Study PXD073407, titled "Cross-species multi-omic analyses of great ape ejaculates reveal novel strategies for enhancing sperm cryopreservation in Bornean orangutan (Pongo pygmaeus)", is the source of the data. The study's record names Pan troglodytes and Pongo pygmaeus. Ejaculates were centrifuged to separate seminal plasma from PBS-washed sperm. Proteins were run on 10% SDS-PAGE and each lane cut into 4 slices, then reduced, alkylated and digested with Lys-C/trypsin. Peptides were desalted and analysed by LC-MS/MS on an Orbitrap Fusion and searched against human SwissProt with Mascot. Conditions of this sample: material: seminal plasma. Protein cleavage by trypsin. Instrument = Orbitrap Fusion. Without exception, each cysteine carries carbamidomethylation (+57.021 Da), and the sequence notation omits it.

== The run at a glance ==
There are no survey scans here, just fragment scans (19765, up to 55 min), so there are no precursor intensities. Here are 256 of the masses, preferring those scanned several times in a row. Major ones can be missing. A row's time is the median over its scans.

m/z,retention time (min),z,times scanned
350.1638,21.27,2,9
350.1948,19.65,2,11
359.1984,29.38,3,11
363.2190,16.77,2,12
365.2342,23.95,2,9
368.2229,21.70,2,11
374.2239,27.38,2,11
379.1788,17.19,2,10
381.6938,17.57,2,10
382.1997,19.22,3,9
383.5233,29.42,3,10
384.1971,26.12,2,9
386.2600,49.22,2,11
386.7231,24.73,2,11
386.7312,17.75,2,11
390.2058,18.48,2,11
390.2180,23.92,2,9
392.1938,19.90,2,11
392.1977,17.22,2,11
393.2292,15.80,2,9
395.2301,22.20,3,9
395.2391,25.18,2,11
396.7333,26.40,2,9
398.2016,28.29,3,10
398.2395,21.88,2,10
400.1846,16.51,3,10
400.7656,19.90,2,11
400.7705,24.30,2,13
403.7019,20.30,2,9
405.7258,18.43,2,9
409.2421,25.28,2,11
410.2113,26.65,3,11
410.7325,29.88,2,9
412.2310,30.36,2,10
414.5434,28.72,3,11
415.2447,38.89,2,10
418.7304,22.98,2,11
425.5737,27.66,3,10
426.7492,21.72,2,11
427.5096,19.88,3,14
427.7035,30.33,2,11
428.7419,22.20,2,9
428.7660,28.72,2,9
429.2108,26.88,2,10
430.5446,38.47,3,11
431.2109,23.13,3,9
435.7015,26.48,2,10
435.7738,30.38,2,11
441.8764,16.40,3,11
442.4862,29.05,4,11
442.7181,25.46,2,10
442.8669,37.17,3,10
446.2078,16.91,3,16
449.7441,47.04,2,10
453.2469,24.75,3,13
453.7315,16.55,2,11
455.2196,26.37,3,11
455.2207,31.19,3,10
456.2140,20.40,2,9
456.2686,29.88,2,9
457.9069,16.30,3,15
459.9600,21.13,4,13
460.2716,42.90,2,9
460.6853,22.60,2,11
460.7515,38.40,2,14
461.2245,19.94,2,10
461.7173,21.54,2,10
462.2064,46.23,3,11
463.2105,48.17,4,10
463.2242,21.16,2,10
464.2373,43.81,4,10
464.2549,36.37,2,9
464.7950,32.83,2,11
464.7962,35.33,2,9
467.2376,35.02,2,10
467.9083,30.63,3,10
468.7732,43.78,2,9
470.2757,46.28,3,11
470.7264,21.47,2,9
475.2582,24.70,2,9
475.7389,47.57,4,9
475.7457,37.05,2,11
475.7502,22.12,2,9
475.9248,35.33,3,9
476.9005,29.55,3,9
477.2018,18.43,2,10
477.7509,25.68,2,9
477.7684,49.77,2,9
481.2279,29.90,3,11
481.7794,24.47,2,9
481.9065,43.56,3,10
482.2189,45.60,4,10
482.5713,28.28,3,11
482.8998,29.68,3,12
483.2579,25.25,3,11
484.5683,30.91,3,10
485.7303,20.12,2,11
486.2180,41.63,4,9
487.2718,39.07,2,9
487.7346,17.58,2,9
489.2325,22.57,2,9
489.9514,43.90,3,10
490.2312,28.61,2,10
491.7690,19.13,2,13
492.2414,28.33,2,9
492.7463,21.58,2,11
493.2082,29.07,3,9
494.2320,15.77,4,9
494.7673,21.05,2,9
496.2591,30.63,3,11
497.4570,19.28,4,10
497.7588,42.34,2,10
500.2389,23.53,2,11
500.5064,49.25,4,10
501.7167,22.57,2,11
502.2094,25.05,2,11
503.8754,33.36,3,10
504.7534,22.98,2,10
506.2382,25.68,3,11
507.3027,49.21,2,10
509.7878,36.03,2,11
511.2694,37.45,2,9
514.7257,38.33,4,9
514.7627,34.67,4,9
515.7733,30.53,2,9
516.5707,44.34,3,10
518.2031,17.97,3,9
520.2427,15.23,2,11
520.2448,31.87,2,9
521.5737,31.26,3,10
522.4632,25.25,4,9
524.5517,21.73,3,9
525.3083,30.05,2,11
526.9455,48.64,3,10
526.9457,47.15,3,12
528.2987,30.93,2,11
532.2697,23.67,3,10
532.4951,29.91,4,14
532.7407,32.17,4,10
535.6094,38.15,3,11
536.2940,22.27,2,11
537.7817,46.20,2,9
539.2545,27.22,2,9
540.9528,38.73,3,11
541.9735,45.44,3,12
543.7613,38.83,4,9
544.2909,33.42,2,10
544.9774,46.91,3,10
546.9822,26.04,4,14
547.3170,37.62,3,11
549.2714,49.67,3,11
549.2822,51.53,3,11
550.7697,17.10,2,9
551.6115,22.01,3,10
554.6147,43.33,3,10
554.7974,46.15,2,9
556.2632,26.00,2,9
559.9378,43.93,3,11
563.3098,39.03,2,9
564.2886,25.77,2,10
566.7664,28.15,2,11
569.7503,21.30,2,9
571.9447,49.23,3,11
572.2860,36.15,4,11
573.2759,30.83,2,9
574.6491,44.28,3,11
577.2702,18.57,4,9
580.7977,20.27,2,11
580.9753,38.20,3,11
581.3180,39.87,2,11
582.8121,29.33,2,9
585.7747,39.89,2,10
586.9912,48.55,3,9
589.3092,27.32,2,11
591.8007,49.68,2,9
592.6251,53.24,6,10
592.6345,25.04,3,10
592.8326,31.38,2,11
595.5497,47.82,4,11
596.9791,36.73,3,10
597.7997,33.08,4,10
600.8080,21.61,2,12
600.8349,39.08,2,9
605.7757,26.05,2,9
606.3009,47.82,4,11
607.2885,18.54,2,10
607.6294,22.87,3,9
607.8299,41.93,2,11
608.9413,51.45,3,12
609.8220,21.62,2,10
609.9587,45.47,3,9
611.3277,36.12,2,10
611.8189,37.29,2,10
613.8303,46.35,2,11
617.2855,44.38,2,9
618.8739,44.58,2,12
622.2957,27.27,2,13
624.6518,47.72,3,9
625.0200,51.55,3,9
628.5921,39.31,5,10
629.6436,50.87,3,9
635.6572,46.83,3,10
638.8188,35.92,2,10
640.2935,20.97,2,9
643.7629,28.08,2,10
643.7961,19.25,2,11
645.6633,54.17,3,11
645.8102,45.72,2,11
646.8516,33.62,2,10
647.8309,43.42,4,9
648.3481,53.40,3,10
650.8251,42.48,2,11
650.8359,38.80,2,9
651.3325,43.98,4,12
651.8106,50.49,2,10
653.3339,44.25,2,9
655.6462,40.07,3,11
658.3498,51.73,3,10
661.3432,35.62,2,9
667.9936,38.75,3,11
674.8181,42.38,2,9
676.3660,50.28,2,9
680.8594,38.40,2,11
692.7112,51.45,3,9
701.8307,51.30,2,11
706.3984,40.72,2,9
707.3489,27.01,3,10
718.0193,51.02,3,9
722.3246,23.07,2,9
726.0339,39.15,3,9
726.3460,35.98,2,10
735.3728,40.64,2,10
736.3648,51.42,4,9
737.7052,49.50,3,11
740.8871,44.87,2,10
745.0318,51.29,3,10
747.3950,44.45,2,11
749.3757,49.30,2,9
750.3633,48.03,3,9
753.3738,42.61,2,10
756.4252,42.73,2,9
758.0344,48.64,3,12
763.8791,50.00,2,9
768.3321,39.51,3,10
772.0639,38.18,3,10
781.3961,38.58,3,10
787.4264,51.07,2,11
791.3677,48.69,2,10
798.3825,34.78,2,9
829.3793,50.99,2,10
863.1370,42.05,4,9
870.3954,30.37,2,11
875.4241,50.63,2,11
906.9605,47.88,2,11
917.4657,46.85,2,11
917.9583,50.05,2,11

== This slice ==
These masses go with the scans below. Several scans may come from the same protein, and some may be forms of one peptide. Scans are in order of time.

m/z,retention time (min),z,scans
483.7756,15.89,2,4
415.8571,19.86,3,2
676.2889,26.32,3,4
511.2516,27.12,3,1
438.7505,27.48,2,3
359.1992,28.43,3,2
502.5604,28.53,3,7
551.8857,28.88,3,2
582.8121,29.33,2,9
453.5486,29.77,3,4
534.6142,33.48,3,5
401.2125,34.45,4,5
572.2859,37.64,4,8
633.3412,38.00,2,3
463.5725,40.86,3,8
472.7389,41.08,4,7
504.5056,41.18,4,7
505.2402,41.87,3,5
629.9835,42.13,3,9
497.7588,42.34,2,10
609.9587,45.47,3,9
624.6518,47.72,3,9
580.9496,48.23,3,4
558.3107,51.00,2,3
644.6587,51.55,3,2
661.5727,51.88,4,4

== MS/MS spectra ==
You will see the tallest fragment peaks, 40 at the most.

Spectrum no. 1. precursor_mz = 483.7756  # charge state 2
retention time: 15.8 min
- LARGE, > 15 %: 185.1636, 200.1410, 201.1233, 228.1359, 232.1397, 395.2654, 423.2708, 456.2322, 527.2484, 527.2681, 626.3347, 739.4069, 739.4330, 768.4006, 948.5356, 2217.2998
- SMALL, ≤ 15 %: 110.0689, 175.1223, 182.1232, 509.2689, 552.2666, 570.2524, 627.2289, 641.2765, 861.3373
Possible peptides:
1) QVLVASHGR (prob. 99%)
Identified fragments: {"imm H": 110.07, "y1": 175.12, "a2": 200.14, "b2": 228.14, "y2": 232.14, "y4": 456.23, "y5": 527.27, "y6": 626.33, "y7": 739.43}

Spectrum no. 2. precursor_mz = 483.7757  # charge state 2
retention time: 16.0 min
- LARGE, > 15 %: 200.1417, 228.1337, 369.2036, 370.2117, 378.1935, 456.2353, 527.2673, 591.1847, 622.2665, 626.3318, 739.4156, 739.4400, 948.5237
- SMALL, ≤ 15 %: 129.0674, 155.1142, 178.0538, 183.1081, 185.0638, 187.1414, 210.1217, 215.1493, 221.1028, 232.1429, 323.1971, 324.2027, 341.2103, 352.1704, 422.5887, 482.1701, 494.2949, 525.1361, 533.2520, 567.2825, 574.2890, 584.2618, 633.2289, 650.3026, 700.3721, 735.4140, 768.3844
Same precursor as scan 1 and at about the same time. Shared peaks include that scan's b2, y2, y4, y5, y6 and y7.
Possible peptides:
1) QVLVASHGR (prob. 99%)
Identified fragments: {"a2": 200.14, "b2-H2O": 210.12, "b2": 228.13, "y2": 232.14, "y3-NH3": 352.17, "y3": 369.20, "y7^2+": 370.21, "y4": 456.24, "b5-NH3": 494.29, "y5": 527.27, "y6": 626.33, "b7": 735.41, "y7": 739.42}

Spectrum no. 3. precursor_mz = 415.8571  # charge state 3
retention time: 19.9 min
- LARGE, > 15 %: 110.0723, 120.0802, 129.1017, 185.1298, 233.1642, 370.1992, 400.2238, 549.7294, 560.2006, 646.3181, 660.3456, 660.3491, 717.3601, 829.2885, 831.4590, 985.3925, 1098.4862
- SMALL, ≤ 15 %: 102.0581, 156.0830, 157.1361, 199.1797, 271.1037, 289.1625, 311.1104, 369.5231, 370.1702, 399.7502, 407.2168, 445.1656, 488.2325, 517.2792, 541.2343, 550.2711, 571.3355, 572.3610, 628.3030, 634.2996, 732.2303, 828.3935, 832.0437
Possible peptides:
1) FLRPGDDSSHD (prob. 90%)
Identified fragments: {"imm H": 110.07, "imm F": 120.08, "a2": 233.16, "y2": 271.10, "y4": 445.17, "b9^2+": 488.23, "y10-NH3^2+": 541.23, "y5": 560.20, "b5": 571.34, "y7": 732.23, "y8": 829.29, "y9": 985.39, "y10": 1098.49}

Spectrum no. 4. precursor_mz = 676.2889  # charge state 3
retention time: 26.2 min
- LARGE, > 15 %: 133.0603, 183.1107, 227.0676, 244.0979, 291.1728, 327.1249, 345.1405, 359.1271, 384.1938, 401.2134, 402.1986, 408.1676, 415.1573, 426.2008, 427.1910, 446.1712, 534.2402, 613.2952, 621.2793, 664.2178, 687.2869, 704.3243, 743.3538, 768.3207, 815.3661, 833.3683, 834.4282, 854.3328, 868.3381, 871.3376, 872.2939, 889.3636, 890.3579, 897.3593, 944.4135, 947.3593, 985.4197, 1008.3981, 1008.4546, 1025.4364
Possible peptides:
1) DQTVSDNELQEM[Oxidation]SDQGSK (prob. 90%)
Identified fragments: {"b2-NH3": 227.07, "b3-H2O": 327.12, "b3": 345.14, "y4-H2O": 401.21, "y4-NH3": 402.20, "b4-H2O": 426.20, "y6": 621.28, "y7-CH4SO": 704.32, "y7": 768.32, "y8-CH4SO": 833.37, "b8-H2O": 871.34, "b8": 889.36, "y8": 897.36, "b9-NH3": 985.42, "y9-NH3": 1008.40, "y9": 1025.44}

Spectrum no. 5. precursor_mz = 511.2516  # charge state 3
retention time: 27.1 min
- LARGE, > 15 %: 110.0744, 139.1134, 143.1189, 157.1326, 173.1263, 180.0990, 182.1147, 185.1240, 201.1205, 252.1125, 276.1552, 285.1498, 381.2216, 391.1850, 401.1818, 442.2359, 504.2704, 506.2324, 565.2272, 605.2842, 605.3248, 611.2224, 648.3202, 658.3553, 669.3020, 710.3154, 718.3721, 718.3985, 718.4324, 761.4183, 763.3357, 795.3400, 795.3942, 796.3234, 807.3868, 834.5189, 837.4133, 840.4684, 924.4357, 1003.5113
Possible peptides: not identified

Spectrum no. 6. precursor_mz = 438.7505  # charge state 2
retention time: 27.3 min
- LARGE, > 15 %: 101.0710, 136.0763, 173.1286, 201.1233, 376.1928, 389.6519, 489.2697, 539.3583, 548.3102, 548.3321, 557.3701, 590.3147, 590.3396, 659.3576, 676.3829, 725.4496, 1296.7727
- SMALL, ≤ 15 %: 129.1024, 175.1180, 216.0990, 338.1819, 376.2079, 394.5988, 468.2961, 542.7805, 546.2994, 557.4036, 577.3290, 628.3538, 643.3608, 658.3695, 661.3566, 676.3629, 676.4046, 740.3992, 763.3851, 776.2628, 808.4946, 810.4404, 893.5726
Possible peptides:
1) SLQPLYR (prob. 65%)
2) something unlisted (prob. 35%)
Identified fragments: {"imm Q": 101.07, "imm Y": 136.08, "a2": 173.13, "y1": 175.12, "b2": 201.12, "y2": 338.18, "y4": 548.31, "y5-NH3": 659.36, "y5": 676.38}

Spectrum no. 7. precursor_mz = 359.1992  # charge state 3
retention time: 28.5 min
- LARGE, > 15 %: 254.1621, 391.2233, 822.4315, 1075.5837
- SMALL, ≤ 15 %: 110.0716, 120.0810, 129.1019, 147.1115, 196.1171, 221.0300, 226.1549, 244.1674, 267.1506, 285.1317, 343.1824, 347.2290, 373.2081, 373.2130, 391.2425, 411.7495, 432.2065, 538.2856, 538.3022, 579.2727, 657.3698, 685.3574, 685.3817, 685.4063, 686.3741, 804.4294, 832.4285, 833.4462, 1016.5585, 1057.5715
Possible peptides:
1) RPHFFFPK (prob. 99%)
Identified fragments: {"imm H": 110.07, "imm F": 120.08, "y1-H2O": 129.10, "y1": 147.11, "b3^2+": 196.12, "y2-H2O": 226.15, "y2": 244.17, "b2": 254.16, "b5^2+": 343.18, "b3-H2O": 373.21, "b3": 391.22, "internal HFF": 432.21, "b4": 538.29, "y4": 538.30, "internal HFFF": 579.27, "b5": 685.36, "y5": 685.38, "a6": 804.43, "y6": 822.43, "b6": 832.43, "precursor": 1075.58}

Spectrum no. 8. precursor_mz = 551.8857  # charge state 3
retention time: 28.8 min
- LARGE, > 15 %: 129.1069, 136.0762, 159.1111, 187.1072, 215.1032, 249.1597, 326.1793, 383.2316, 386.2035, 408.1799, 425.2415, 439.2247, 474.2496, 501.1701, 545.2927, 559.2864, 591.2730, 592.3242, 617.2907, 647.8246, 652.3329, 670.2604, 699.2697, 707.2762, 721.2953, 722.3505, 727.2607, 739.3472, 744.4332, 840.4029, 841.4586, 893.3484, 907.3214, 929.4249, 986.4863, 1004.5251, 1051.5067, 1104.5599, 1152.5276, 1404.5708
Possible peptides: none found

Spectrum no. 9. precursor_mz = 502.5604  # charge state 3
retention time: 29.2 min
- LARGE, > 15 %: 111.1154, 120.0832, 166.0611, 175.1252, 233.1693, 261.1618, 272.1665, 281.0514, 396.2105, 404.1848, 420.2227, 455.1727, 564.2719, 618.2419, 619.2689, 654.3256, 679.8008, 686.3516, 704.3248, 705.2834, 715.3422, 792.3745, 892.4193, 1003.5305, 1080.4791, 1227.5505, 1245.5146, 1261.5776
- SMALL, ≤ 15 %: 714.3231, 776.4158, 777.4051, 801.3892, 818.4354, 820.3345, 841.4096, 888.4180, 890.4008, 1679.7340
Possible peptides:
1) FLRPGDDSSHDLM[Oxidation] (prob. 95%)
Identified fragments: {"imm F": 120.08, "a2": 233.17, "b2": 261.16, "y12^2+": 679.80, "b6": 686.35, "y6": 705.28, "b7": 801.39, "b8": 888.42, "b11": 1227.55, "y11": 1245.51}

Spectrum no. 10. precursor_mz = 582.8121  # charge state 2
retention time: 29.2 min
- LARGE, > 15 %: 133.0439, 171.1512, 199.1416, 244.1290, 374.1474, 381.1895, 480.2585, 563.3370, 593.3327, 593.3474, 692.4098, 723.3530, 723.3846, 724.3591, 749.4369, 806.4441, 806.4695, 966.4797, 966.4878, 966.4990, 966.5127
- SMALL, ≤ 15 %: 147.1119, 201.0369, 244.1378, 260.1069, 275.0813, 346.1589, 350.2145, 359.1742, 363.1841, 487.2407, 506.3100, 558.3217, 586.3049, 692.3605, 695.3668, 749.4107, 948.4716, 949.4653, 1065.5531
Possible peptides:
1) VVCGGVLVHPQ (prob. 99%)
Identified fragments: {"imm C(cam)": 133.04, "a2": 171.15, "b2": 199.14, "y2": 244.13, "internal VC": 260.11, "internal CGG": 275.08, "b3": 359.17, "internal VCGG": 374.15, "y3": 381.19, "y4": 480.26, "y5": 593.35, "y6": 692.41, "y7": 749.44, "y8": 806.44, "y9-NH3": 949.47, "y9": 966.48, "y10": 1065.55}

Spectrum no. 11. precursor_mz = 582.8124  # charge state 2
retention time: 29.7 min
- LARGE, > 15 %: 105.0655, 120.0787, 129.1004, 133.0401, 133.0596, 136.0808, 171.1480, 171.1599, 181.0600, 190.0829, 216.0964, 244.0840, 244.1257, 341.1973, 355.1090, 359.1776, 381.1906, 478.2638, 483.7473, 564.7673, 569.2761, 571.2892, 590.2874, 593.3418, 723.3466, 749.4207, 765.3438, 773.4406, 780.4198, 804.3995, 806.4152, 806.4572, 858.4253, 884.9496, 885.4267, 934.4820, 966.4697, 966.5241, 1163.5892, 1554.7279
The same precursor as scan 10. Shared peaks include that scan's b3, y2, y3, y5, y7, y8 and y9.
Possible peptides:
1) VVCGGVLVHPQ (prob. 99%)
Identified fragments: {"a2": 171.15, "y2": 244.13, "b3": 359.18, "y3": 381.19, "y9^2+": 483.75, "y5": 593.34, "y7": 749.42, "y8": 806.46, "y9": 966.47}

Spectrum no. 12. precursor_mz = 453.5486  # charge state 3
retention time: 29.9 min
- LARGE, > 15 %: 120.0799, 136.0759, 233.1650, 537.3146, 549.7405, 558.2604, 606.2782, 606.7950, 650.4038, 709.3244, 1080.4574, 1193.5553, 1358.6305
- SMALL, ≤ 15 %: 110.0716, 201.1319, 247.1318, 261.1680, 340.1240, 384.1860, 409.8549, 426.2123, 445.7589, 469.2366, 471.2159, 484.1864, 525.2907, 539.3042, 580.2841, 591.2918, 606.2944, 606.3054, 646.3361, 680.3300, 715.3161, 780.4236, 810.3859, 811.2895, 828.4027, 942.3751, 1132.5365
Possible peptides:
1) FLRPGDDSSHDL (prob. 99%)
Identified fragments: {"imm H": 110.07, "imm F": 120.08, "a2": 233.17, "y2": 247.13, "internal SHD": 340.12, "y3": 384.19, "y4": 471.22, "y10^2+": 549.74, "y5": 558.26, "y11^2+": 606.28, "y9": 942.38, "y10-H2O": 1080.46, "y11-H2O": 1193.56, "precursor": 1358.63}

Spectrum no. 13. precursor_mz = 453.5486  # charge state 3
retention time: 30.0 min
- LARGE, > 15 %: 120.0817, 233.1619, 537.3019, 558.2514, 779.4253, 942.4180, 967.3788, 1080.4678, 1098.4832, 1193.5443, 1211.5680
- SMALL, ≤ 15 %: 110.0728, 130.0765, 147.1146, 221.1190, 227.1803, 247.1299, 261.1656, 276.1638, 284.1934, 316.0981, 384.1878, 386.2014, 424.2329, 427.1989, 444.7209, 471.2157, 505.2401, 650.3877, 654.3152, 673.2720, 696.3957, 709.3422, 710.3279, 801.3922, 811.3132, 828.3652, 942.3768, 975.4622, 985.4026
The same precursor as scan 12 and at about the same time. The peaks in common include that scan's y2, y3, y4, y5 and y9.
Possible peptides:
1) FLRPGDDSSHDL (prob. 99%)
Identified fragments: {"imm H": 110.07, "imm F": 120.08, "a2": 233.16, "y2": 247.13, "y3": 384.19, "b8^2+": 444.72, "y4": 471.22, "y5": 558.25, "y6": 673.27, "b7": 801.39, "y9": 942.38, "b9": 975.46, "y10-H2O": 1080.47, "y10": 1098.48, "y11-H2O": 1193.54, "y11": 1211.57}

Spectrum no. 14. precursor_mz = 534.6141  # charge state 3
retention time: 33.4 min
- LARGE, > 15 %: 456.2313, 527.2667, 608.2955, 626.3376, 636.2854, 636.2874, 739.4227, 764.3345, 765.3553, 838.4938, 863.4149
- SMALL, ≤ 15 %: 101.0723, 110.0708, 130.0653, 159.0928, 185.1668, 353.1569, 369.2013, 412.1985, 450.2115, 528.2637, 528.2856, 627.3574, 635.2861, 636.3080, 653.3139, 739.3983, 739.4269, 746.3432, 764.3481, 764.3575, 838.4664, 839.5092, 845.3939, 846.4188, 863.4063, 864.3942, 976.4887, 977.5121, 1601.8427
Against scan 2, this peptide measures about 635.28 Da heavier. Recurring here: that scan's y3, y4, y5, y6 and y7. Moved by the same mass: that scan's b2 to 863.41 (b7 here).
Possible peptides:
1) HSQPWQVLVASHGR (prob. 99%)
Identified fragments: {"imm Q": 101.07, "imm H": 110.07, "imm W": 159.09, "b3": 353.16, "y3": 369.20, "internal QPW": 412.20, "b4": 450.21, "y4": 456.23, "y5": 527.27, "a5": 608.30, "y6": 626.34, "b5": 636.29, "y7": 739.42, "b6-H2O": 746.34, "b6": 764.35, "y8": 838.49, "b7-H2O": 845.39, "b7": 863.41, "b8": 976.49}

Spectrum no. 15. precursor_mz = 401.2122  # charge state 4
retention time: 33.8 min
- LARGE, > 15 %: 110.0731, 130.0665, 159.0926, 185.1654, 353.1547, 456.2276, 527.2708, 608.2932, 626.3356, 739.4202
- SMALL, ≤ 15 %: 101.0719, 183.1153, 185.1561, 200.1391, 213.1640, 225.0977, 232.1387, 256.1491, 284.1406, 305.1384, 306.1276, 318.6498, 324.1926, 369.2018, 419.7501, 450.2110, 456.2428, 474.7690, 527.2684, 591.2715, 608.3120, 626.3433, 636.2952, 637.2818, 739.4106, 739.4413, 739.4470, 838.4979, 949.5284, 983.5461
The same neutral mass as scan 14, at another charge and at about the same time. Shared peaks include scan 14's b4, b5, y3, y4, y5, y6, y7 and y8.
Possible peptides:
1) HSQPWQVLVASHGR (prob. 99%)
Identified fragments: {"imm Q": 101.07, "imm H": 110.07, "imm W": 159.09, "b2": 225.10, "y2": 232.14, "internal PW": 284.14, "b5^2+": 318.65, "b3": 353.15, "y3": 369.20, "y8^2+": 419.75, "b4": 450.21, "y4": 456.23, "y9-H2O^2+": 474.77, "y5": 527.27, "a5": 608.29, "b11-H2O^2+": 608.31, "y6": 626.34, "b5": 636.30, "y7": 739.42, "y8": 838.50, "y9-NH3": 949.53}

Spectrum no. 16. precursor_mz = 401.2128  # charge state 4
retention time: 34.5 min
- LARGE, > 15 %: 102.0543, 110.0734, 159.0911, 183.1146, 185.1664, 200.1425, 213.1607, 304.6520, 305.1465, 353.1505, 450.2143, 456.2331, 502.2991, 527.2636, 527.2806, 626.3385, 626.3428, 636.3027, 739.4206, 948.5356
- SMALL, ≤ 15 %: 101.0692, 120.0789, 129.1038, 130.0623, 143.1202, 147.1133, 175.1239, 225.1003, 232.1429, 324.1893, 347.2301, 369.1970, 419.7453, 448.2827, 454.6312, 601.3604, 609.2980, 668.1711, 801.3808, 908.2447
The same neutral mass as scan 14, at another charge. Recurring here: that scan's b3, b4, y3, y4, y5, y6 and y7.
Possible peptides:
1) HSQPWQVLVASHGR (prob. 99%)
Identified fragments: {"imm H": 110.07, "imm W": 159.09, "internal VL-CO": 185.17, "internal VL": 213.16, "b2": 225.10, "y2": 232.14, "b3": 353.15, "y3": 369.20, "y8^2+": 419.75, "b4": 450.21, "y4": 456.23, "y5": 527.26, "y6": 626.34, "y7": 739.42, "y9-H2O": 948.54}

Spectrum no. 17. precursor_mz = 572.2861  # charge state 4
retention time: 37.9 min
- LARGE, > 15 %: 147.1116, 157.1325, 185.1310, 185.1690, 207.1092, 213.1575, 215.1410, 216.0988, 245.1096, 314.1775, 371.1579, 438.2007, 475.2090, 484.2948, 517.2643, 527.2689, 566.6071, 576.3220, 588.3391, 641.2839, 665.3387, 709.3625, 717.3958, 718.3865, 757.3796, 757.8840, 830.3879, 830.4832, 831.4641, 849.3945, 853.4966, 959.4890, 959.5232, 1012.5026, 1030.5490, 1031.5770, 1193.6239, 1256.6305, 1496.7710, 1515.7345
Possible peptides: unknown

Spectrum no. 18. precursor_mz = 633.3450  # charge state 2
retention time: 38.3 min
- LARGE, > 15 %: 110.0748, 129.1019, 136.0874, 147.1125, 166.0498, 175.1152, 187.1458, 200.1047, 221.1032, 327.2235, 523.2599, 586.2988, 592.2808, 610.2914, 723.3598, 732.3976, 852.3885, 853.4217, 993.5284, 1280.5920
Possible peptides: no reliable match

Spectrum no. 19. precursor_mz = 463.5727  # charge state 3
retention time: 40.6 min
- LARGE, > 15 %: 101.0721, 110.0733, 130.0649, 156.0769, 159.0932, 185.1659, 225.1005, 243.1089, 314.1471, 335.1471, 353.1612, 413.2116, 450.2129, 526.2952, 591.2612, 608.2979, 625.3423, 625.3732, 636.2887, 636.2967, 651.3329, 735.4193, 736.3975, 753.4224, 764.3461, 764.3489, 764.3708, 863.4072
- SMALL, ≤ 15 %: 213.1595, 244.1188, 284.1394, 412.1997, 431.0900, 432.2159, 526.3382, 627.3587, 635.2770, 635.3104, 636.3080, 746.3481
Relative to scan 15, this peptide measures about 213.12 Da lighter. Shared peaks include that scan's b2, b3, b4 and b5. Shifted by that mass: scan 15's y3 to 156.08 (y1 here), y4 to 243.11 (y2 here), y5 to 314.15 (y3 here), y6 to 413.21 (y4 here), y7 to 526.30 (y5 here).
Possible peptides:
1) HSQPWQVLVASH (prob. 99%)
Identified fragments: {"imm Q": 101.07, "imm H": 110.07, "y1": 156.08, "imm W": 159.09, "internal VL-CO": 185.17, "internal VL": 213.16, "b2": 225.10, "y2": 243.11, "internal PW": 284.14, "y3": 314.15, "b3-H2O": 335.15, "b3": 353.16, "internal QPW": 412.20, "y4": 413.21, "b7^2+": 432.22, "b4": 450.21, "y5": 526.30, "a5": 608.30, "y6": 625.37, "b5": 636.29, "y7-H2O": 735.42, "y7-NH3": 736.40, "b6-H2O": 746.35, "y7": 753.42, "b6": 764.35, "b7": 863.41}

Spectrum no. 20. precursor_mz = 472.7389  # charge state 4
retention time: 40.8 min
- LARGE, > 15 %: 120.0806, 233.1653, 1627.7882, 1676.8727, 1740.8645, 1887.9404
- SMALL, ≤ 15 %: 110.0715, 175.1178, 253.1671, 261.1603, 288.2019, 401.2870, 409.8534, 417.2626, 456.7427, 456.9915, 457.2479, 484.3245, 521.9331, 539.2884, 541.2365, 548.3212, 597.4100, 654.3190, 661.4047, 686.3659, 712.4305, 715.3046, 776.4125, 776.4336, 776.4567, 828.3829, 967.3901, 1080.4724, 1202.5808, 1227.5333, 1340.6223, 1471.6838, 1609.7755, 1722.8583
Relative to scan 9, this peptide measures about 382.27 Da heavier. The peaks in common include scan 9's b2, b6 and b11. Shifted by that mass: that scan's y11 to 1627.79 (y14 here).
Possible peptides:
1) FLRPGDDSSHDLM[Oxidation]LLR (prob. 99%)
Identified fragments: {"imm H": 110.07, "imm F": 120.08, "y1": 175.12, "a2": 233.17, "b2": 261.16, "y2": 288.20, "y3": 401.29, "b11^3+": 409.85, "b3": 417.26, "precursor-CH4SO^4+": 456.74, "precursor-CH4SO^4+ 13C": 456.99, "y7^2+": 457.25, "y4-CH4SO": 484.32, "y4": 548.32, "y5-CH4SO": 597.41, "y5": 661.40, "b6": 686.37, "y6-CH4SO": 712.43, "y6": 776.43, "y10": 1202.58, "b11": 1227.53, "b12": 1340.62, "y13": 1471.68, "y14-H2O": 1609.78, "y14": 1627.79, "y15-CH4SO": 1676.87, "y15-H2O": 1722.86, "y15": 1740.86, "precursor": 1887.94}

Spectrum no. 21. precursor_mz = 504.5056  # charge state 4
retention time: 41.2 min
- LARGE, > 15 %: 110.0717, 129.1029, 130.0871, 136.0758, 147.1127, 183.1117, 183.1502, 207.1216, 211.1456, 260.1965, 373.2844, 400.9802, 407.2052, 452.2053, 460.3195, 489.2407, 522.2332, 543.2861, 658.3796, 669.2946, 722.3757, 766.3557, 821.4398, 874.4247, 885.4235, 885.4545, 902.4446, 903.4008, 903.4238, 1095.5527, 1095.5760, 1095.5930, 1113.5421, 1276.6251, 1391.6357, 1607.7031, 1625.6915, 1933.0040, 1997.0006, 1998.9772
Possible peptides:
1) QVSHSFPHPLYDM[Oxidation]SLLK (prob. 90%)
Identified fragments: {"imm H": 110.07, "y1-H2O": 129.10, "y1-NH3": 130.09, "imm Y": 136.08, "y1": 147.11, "internal PL-CO": 183.15, "internal PL": 211.15, "y2": 260.20, "y3": 373.28, "b8-NH3^2+": 452.21, "y4": 460.32, "b5-NH3": 522.23, "y6-CH4SO": 658.38, "b6-NH3": 669.29, "y6": 722.38, "b7-NH3": 766.36, "y7-CH4SO": 821.44, "b8-NH3": 903.40, "y9": 1095.58, "b10-NH3": 1113.54, "b11-NH3": 1276.63, "b12-NH3": 1391.64, "b14-NH3": 1625.69}

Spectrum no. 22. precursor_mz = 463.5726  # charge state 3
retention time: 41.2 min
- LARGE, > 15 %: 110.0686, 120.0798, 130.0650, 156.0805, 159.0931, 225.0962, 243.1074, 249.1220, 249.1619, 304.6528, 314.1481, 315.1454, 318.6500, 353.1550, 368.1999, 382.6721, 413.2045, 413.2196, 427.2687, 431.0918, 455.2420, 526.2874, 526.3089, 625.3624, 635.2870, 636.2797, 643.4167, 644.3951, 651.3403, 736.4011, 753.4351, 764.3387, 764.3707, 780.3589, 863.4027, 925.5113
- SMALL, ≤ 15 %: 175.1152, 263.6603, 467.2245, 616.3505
Same precursor as scan 19. Recurring here: that scan's b5, b6, b7, y2, y3, y4, y6 and y7.
Possible peptides:
1) HSQPWQVLVASH (prob. 99%)
Identified fragments: {"imm H": 110.07, "imm W": 159.09, "b2": 225.10, "y2": 243.11, "y3": 314.15, "internal WQ": 315.15, "b5^2+": 318.65, "b3": 353.16, "b6^2+": 382.67, "y4": 413.22, "y5": 526.31, "y6": 625.36, "b5": 636.28, "y7-NH3": 736.40, "y7": 753.44, "b6": 764.34, "b7": 863.40}

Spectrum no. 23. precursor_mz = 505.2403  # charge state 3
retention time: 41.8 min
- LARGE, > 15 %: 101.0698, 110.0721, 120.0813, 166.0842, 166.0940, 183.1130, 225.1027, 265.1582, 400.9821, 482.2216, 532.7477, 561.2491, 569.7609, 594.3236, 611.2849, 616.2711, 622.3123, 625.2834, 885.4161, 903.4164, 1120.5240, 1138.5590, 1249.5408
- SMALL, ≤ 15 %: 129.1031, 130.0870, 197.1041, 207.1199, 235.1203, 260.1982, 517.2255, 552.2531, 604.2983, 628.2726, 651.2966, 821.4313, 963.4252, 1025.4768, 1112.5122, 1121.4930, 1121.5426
Possible peptides:
1) HSLFHPEDTGQVF (prob. 99%)
Identified fragments: {"imm Q": 101.07, "imm H": 110.07, "imm F": 120.08, "y1": 166.08, "a2": 197.10, "b2": 225.10, "internal HP": 235.12, "y2": 265.16, "b8^2+": 482.22, "b9^2+": 532.75, "b10-H2O^2+": 552.25, "b10^2+": 561.25, "b5-H2O": 604.30, "b11-H2O^2+": 616.27, "b5": 622.31, "b11^2+": 625.28, "b8": 963.43, "b10": 1121.49, "b11": 1249.54}

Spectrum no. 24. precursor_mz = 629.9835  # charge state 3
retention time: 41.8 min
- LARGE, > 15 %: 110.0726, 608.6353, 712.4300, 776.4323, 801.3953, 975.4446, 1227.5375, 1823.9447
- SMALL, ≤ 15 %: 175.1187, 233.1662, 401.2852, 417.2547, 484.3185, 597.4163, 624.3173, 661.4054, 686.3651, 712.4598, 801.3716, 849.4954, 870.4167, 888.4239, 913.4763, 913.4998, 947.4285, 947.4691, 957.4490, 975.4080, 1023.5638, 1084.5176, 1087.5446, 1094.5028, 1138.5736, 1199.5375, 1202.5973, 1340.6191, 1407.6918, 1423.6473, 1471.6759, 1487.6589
Same neutral mass as scan 20, at another charge. Shared peaks include scan 20's b11, b12, y1, y3, y5, y6, y10 and y13.
Possible peptides:
1) FLRPGDDSSHDLM[Oxidation]LLR (prob. 99%)
Identified fragments: {"imm H": 110.07, "y1": 175.12, "a2": 233.17, "y3": 401.29, "b3": 417.25, "precursor-NH3^3+": 624.32, "y5": 661.41, "b6": 686.37, "y6-CH4SO": 712.43, "y6": 776.43, "b7": 801.40, "y7-CH4SO": 849.50, "b8-H2O": 870.42, "b8": 888.42, "y7": 913.50, "b9-H2O": 957.45, "b9": 975.44, "y9-CH4SO": 1023.56, "y9": 1087.54, "b10-H2O": 1094.50, "a11": 1199.54, "y10": 1202.60, "b11": 1227.54, "b12": 1340.62, "y13-CH4SO": 1407.69, "y13": 1471.68, "b13": 1487.66}

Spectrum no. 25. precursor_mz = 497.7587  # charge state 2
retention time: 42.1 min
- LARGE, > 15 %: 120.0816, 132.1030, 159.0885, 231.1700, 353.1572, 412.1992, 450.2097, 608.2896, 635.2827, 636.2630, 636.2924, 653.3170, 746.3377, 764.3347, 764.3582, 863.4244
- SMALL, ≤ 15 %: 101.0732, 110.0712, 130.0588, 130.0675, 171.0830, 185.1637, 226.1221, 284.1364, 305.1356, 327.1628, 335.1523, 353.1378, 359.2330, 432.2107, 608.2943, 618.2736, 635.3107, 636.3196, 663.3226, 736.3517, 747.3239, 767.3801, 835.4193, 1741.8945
Relative to scan 22, the neutral mass is about 394.19 Da lighter. Shared peaks include scan 22's b3 and b5. Moved by the same mass: that scan's y6 to 231.17 (y2 here), y7 to 359.23 (y3 here).
Possible peptides:
1) HSQPWQVL (prob. 99%)
Identified fragments: {"imm H": 110.07, "y1": 132.10, "internal QP": 226.12, "y2": 231.17, "b3-H2O": 335.15, "b3": 353.16, "y3": 359.23, "internal QPW": 412.20, "b7^2+": 432.21, "b4": 450.21, "a5": 608.29, "b5-H2O": 618.27, "b5": 636.29, "a6": 736.35, "b6-H2O": 746.34, "b6-NH3": 747.32, "b6": 764.36, "b7": 863.42}

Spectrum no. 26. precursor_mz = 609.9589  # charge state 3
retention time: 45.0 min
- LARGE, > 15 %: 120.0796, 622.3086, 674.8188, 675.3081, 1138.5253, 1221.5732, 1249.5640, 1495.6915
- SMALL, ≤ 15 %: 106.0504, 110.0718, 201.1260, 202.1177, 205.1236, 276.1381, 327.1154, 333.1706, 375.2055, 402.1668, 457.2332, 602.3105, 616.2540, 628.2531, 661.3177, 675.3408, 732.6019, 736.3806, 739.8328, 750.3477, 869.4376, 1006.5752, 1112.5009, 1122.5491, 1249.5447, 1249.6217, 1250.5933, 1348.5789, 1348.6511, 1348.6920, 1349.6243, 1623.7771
Possible peptides:
1) HSLFHPEDTGQVFQVS (prob. 65%)
2) something unlisted (prob. 35%)
Identified fragments: {"y1": 106.05, "imm H": 110.07, "imm F": 120.08, "internal SL": 201.13, "y3": 333.17, "internal QVF": 375.21, "b5": 622.31, "b12^2+": 674.82, "b13-NH3^2+": 739.83, "a11": 1221.57, "b11": 1249.56, "b12": 1348.65, "b13": 1495.69, "b14": 1623.78}

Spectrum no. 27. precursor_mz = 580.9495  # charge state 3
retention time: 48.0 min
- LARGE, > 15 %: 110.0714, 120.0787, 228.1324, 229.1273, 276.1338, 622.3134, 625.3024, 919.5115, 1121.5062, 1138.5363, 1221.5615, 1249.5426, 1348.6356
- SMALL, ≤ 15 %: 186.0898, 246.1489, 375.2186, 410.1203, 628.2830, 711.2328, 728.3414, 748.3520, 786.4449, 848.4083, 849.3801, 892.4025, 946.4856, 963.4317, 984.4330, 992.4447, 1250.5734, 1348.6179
Compared with scan 23, the neutral mass is about 227.13 Da heavier. Shared peaks include scan 23's b5, b8, b10 and b11.
Possible peptides:
1) HSLFHPEDTGQVFQV (prob. 99%)
Identified fragments: {"imm H": 110.07, "imm F": 120.08, "internal GQ": 186.09, "y2": 246.15, "internal FQ": 276.13, "b5": 622.31, "b13^2+": 748.35, "b7": 848.41, "b8": 963.43, "b10": 1121.51, "b11": 1249.54, "b12": 1348.64}

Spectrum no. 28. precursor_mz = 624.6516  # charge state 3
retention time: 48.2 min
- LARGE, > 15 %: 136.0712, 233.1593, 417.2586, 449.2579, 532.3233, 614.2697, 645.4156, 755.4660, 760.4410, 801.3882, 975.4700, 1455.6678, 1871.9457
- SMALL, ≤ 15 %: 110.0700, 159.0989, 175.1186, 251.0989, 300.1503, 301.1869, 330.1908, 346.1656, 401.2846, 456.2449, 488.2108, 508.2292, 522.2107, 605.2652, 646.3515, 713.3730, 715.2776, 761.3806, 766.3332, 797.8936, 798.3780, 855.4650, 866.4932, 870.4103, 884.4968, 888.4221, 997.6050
Compared with scan 20, the neutral mass is about 15.99 Da lighter. The peaks in common include scan 20's b3, y1 and y3. Shifted by that mass, divided by the ion's charge: that scan's y4 to 532.32, y5 to 645.42, y6 to 760.44, y7^2+ to 449.26, y13 to 1455.67.
Possible peptides:
1) FLRPGDDSSHDLMLLR (prob. 99%)
Identified fragments: {"imm H": 110.07, "y1": 175.12, "y3": 401.28, "b3": 417.26, "y7^2+": 449.26, "y4": 532.32, "b11-H2O^2+": 605.27, "b11^2+": 614.27, "y5": 645.42, "y6": 760.44, "y14-NH3^2+": 797.89, "b7": 801.39, "b8-H2O": 870.41, "b8": 888.42, "b9": 975.47, "y13": 1455.67, "precursor": 1871.95}

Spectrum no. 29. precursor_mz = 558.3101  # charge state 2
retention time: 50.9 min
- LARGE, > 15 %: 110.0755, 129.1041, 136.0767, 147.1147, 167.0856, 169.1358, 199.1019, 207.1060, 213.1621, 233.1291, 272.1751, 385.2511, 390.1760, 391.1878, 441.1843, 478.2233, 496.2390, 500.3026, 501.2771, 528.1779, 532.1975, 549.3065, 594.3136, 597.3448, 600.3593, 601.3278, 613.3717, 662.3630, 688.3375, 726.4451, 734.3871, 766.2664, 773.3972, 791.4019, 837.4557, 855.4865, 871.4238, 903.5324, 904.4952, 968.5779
Possible peptides:
1) M[Oxidation]LEIEVIPR (prob. 99%)
Identified fragments: {"a2": 233.13, "y2": 272.18, "y3": 385.25, "b3": 390.18, "precursor-H2O^2+": 549.31, "y5": 613.37, "y6": 726.45, "y7": 855.49, "y8": 968.58}

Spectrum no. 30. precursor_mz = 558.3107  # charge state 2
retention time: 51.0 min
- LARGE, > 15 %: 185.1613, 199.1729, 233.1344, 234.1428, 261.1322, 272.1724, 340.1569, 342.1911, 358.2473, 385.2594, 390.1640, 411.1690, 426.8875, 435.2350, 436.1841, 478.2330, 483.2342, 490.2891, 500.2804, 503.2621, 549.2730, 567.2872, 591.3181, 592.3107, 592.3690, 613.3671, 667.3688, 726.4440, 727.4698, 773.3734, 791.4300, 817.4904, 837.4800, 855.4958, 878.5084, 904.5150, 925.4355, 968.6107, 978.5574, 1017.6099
Same precursor as scan 29 and at about the same time. Recurring here: scan 29's y2, y3, y5, y6 and y7.
Possible peptides:
1) M[Oxidation]LEIEVIPR (prob. 98%)
Identified fragments: {"a2": 233.13, "y2": 272.17, "y3": 385.26, "b3": 390.16, "b4": 503.26, "y5": 613.37, "b6-CH4SO": 667.37, "y6": 726.44, "y7-H2O": 837.48, "y7": 855.50}

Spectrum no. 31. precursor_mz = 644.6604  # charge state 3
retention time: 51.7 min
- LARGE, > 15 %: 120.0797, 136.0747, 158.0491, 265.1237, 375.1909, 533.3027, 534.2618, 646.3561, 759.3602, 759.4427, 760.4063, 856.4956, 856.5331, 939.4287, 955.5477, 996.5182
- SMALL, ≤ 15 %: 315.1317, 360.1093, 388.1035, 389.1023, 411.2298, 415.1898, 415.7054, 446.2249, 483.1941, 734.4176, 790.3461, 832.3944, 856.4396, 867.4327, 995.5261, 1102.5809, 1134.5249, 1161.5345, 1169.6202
Possible peptides:
1) TSDVLNEAM[Oxidation]VPLIETQR (prob. 90%)
Identified fragments: {"internal NEA": 315.13, "y5": 646.36, "b7": 759.36, "y6": 759.44, "y7": 856.50, "y8": 955.55}

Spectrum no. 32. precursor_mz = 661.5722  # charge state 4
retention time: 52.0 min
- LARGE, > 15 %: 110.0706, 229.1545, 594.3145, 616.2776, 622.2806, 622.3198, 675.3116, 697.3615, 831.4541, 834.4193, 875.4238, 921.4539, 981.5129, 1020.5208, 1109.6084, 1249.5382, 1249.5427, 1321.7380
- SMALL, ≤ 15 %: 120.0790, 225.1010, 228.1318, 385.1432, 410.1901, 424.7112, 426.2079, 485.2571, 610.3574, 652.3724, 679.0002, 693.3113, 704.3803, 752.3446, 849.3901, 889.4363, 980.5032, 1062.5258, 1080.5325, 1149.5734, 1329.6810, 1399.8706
Compared with scan 23, the neutral mass is about 1129.56 Da heavier. Recurring here: that scan's b2, b5 and b11.
Possible peptides:
1) HSLFHPEDTGQVFQVSHSFPHPL (prob. 90%)
Identified fragments: {"imm H": 110.07, "imm F": 120.08, "b2": 225.10, "internal QV": 228.13, "y2": 229.15, "b7^2+": 424.71, "b4": 485.26, "a5": 594.31, "b11-H2O^2+": 616.28, "b5": 622.32, "y6": 697.36, "y7": 834.42, "y16-H2O^2+": 889.44, "y8": 921.45, "y9": 1020.52, "b11": 1249.54}

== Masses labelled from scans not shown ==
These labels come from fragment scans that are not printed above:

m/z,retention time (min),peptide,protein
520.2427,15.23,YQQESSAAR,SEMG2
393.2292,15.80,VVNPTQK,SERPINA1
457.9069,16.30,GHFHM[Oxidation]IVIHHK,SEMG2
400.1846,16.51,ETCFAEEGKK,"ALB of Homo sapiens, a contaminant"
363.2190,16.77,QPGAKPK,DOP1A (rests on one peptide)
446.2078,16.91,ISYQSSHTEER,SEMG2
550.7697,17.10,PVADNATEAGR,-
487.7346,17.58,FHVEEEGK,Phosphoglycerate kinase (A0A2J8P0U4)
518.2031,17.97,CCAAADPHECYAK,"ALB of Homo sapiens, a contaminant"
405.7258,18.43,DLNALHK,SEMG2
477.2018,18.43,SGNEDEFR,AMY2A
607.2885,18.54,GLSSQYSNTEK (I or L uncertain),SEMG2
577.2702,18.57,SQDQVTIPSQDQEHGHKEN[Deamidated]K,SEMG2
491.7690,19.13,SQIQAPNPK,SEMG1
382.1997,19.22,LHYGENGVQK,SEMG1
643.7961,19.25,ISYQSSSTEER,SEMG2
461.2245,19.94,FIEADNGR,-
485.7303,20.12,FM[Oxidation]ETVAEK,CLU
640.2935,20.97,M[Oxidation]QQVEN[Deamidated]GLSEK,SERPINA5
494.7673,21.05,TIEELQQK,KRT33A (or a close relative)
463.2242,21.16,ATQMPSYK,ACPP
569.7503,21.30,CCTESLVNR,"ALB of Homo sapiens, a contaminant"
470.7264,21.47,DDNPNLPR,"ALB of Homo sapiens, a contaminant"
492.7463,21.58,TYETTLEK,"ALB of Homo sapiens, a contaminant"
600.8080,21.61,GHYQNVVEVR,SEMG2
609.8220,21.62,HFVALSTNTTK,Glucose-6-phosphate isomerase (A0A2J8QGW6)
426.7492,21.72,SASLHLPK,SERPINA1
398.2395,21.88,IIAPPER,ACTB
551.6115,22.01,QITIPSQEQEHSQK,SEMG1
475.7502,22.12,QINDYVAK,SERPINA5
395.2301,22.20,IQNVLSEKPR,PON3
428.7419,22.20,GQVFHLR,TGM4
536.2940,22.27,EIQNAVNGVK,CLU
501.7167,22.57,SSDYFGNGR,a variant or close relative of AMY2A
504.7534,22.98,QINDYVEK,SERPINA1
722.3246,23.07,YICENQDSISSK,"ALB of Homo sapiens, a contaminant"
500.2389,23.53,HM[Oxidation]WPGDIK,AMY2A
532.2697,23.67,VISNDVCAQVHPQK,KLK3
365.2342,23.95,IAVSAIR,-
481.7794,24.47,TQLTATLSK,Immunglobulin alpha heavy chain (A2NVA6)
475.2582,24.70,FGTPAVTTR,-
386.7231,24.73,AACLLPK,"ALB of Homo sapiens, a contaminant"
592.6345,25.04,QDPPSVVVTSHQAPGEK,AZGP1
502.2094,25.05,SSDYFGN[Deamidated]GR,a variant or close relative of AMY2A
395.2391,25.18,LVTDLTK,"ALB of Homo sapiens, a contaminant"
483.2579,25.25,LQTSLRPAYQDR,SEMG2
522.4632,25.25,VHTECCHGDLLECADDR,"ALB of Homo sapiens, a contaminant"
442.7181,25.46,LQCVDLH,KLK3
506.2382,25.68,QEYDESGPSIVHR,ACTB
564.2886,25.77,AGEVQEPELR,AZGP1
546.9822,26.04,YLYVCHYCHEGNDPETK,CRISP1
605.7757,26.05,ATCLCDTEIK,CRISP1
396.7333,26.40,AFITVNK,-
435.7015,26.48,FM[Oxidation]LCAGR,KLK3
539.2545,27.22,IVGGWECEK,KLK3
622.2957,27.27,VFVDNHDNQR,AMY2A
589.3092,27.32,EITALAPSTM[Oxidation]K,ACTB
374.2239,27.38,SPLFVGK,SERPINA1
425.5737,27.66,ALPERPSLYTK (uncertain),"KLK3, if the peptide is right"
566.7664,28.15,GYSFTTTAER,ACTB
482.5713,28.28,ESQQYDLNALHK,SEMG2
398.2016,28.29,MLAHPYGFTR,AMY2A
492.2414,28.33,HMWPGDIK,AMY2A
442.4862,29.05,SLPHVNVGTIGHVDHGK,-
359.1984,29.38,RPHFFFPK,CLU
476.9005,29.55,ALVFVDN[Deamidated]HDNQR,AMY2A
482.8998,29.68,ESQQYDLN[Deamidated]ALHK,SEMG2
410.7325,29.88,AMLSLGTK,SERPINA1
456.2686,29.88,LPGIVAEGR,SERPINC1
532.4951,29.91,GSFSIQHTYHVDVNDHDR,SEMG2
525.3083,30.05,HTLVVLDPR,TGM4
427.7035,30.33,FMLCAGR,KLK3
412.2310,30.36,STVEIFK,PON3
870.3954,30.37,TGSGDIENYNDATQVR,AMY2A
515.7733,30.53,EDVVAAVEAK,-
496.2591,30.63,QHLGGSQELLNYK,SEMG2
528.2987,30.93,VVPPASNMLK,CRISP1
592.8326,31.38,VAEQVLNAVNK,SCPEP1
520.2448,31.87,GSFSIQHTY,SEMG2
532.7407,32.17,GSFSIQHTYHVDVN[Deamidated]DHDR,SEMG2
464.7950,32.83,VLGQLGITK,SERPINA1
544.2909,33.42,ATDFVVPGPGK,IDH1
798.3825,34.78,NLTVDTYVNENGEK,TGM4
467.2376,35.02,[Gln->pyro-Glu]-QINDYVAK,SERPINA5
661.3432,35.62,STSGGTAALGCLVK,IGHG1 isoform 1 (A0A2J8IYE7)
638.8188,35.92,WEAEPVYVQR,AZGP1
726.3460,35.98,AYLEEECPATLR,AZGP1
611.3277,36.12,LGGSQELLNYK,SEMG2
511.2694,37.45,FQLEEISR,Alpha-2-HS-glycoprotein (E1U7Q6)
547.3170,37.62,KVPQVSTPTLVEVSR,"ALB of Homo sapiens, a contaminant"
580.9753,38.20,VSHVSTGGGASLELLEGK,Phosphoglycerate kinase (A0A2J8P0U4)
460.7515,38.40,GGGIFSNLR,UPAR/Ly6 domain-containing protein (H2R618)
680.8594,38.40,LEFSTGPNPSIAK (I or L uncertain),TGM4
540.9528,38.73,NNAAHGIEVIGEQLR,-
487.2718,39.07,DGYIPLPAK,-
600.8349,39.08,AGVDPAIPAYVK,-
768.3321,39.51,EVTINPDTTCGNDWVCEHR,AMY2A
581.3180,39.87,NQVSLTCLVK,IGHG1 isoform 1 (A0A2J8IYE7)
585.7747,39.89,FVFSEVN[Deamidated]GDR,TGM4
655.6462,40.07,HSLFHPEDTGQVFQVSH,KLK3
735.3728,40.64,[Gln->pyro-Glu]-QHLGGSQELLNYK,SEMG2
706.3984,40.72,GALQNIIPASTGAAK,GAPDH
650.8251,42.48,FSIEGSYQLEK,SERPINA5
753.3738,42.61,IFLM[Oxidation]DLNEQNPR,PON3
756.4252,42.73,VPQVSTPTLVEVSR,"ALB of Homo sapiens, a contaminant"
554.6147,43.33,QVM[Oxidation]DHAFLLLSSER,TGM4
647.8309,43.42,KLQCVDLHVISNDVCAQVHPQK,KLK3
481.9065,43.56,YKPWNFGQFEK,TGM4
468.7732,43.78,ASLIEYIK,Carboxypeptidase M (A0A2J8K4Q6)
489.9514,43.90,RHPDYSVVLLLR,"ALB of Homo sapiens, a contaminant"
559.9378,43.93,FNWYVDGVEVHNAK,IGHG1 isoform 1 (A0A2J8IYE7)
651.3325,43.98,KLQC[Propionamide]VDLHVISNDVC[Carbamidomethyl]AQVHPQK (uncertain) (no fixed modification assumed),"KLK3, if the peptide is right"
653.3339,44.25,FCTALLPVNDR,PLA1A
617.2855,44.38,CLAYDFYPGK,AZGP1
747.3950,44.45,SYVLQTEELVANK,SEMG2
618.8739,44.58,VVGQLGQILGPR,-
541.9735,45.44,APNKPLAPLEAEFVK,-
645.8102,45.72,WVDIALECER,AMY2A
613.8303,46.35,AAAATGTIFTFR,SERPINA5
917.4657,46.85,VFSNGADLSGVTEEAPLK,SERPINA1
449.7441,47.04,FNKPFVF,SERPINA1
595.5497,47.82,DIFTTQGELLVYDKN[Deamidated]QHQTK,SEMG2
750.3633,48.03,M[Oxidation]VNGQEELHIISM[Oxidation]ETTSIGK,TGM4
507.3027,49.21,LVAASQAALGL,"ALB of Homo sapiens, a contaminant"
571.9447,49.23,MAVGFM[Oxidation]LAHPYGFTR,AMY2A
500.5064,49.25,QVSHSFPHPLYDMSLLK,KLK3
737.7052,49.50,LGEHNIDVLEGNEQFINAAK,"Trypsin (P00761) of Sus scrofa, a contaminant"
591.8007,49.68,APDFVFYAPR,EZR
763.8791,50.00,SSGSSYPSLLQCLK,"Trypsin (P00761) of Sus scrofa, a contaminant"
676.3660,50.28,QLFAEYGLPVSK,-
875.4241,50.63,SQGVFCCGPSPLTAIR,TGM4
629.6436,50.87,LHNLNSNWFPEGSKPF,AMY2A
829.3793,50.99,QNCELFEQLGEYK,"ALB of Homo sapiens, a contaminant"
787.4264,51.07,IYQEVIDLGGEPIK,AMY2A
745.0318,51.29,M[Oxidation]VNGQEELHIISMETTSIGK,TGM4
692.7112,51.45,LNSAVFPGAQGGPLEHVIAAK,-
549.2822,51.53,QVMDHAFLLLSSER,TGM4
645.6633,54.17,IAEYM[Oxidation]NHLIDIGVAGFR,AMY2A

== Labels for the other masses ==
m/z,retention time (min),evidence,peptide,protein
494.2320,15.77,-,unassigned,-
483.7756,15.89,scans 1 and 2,QVLVASHGR,KLK3
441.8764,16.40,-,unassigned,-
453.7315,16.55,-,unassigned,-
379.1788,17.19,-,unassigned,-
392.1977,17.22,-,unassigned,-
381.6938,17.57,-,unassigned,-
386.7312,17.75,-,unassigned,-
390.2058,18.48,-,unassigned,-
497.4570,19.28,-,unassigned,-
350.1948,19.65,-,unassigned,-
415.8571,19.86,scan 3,FLRPGDDSSHD,KLK3
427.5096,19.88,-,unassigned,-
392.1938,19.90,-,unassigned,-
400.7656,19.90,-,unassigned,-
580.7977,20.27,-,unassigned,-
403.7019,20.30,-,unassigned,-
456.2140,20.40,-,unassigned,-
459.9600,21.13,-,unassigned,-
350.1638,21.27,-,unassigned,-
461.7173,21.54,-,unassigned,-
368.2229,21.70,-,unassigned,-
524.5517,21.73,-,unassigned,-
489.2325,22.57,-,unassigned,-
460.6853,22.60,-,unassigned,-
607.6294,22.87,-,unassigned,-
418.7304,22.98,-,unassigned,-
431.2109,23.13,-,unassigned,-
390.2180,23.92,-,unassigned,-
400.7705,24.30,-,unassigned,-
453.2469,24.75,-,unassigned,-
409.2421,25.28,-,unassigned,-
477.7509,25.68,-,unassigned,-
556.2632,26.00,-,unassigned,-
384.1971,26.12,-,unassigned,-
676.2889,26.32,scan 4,DQTVSDNELQEM[Oxidation]SDQGSK,CLU
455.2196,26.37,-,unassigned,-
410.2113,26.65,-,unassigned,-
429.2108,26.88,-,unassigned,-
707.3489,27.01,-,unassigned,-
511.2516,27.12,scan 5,unassigned,-
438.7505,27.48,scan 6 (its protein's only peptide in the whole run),SLQPLYR (uncertain),"DNASE2, if the peptide is right (rests on one peptide)"
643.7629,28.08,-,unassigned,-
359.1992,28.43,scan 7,RPHFFFPK,CLU
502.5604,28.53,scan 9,FLRPGDDSSHDLM[Oxidation],KLK3
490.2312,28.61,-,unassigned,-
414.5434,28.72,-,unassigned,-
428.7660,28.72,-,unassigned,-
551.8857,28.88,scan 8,unassigned,-
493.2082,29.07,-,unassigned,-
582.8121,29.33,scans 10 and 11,VVCGGVLVHPQ,KLK3
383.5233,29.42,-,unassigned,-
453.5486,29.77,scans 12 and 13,FLRPGDDSSHDL,KLK3
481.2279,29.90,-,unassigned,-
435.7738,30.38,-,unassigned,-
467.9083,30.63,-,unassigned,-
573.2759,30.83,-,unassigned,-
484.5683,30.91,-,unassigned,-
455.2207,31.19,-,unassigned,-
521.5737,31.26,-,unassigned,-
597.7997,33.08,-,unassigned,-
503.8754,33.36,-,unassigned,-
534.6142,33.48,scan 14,HSQPWQVLVASHGR,KLK3
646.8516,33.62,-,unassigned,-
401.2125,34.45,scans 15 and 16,HSQPWQVLVASHGR,KLK3
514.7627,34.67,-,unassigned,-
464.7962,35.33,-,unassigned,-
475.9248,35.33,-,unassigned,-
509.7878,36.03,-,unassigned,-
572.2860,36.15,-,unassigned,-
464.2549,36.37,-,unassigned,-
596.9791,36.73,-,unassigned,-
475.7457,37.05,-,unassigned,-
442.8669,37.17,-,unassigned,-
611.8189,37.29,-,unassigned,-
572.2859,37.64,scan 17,unassigned,-
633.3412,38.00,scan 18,unassigned,-
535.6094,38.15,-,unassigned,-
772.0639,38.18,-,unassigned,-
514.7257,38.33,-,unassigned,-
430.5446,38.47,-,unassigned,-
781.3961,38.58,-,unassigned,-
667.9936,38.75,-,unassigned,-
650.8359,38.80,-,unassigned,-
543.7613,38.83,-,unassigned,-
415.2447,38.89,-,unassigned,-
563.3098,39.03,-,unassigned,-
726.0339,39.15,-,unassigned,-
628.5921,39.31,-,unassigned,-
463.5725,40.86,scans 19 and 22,HSQPWQVLVASH,KLK3
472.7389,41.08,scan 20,FLRPGDDSSHDLM[Oxidation]LLR,KLK3
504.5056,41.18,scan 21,QVSHSFPHPLYDM[Oxidation]SLLK,KLK3
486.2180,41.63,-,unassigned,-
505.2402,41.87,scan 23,HSLFHPEDTGQVF,KLK3
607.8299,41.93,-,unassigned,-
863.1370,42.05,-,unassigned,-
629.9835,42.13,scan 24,FLRPGDDSSHDLM[Oxidation]LLR,KLK3
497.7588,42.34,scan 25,HSQPWQVL,KLK3
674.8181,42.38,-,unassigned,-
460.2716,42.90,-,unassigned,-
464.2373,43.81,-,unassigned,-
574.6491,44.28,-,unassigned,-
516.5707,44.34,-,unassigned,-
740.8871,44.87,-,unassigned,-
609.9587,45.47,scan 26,HSLFHPEDTGQVFQVS (uncertain),"KLK3, if the peptide is right"
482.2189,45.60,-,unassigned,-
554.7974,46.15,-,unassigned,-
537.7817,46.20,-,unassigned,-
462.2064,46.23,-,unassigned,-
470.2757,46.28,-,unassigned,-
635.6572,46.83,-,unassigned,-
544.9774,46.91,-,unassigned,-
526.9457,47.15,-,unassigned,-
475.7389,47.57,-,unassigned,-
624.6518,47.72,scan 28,FLRPGDDSSHDLMLLR,KLK3
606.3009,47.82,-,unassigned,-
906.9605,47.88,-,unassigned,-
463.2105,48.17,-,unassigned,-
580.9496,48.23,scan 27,HSLFHPEDTGQVFQV,KLK3
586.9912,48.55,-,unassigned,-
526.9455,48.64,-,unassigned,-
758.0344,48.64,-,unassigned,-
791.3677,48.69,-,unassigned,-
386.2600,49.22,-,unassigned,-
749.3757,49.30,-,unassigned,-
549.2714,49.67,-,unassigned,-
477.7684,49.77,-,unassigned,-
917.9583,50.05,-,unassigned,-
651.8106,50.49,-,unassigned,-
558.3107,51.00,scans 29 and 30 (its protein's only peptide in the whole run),M[Oxidation]LEIEVIPR,REC8 (rests on one peptide)
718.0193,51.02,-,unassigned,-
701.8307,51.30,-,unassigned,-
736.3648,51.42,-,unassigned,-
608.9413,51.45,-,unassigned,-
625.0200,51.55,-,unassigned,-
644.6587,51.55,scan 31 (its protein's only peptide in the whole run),TSDVLNEAM[Oxidation]VPLIETQR,TMPRSS2 (rests on one peptide)
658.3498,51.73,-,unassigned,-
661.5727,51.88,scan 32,HSLFHPEDTGQVFQVSHSFPHPL,KLK3
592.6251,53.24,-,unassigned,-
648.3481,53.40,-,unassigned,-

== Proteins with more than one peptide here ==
- Scans 1, 2, 3, 9, 10, 11, 12, 13, 14, 15, 16, 19, 20, 21, 22, 23, 24, 25, 27, 28 and 32: 13 peptides of Kallikrein-related peptidase 3 (KLK3, M1KC43, Pongo pygmaeus). These scans cover residues 34-58, 78-107 and 110-125 of its 261 residues. Scan 26 may belong here too.
- Scans 4 and 7: 2 peptides of Clusterin (CLU, A0A6D2WXD2, Pan troglodytes). These scans cover residues 23-40 and 215-222 of its 449 residues.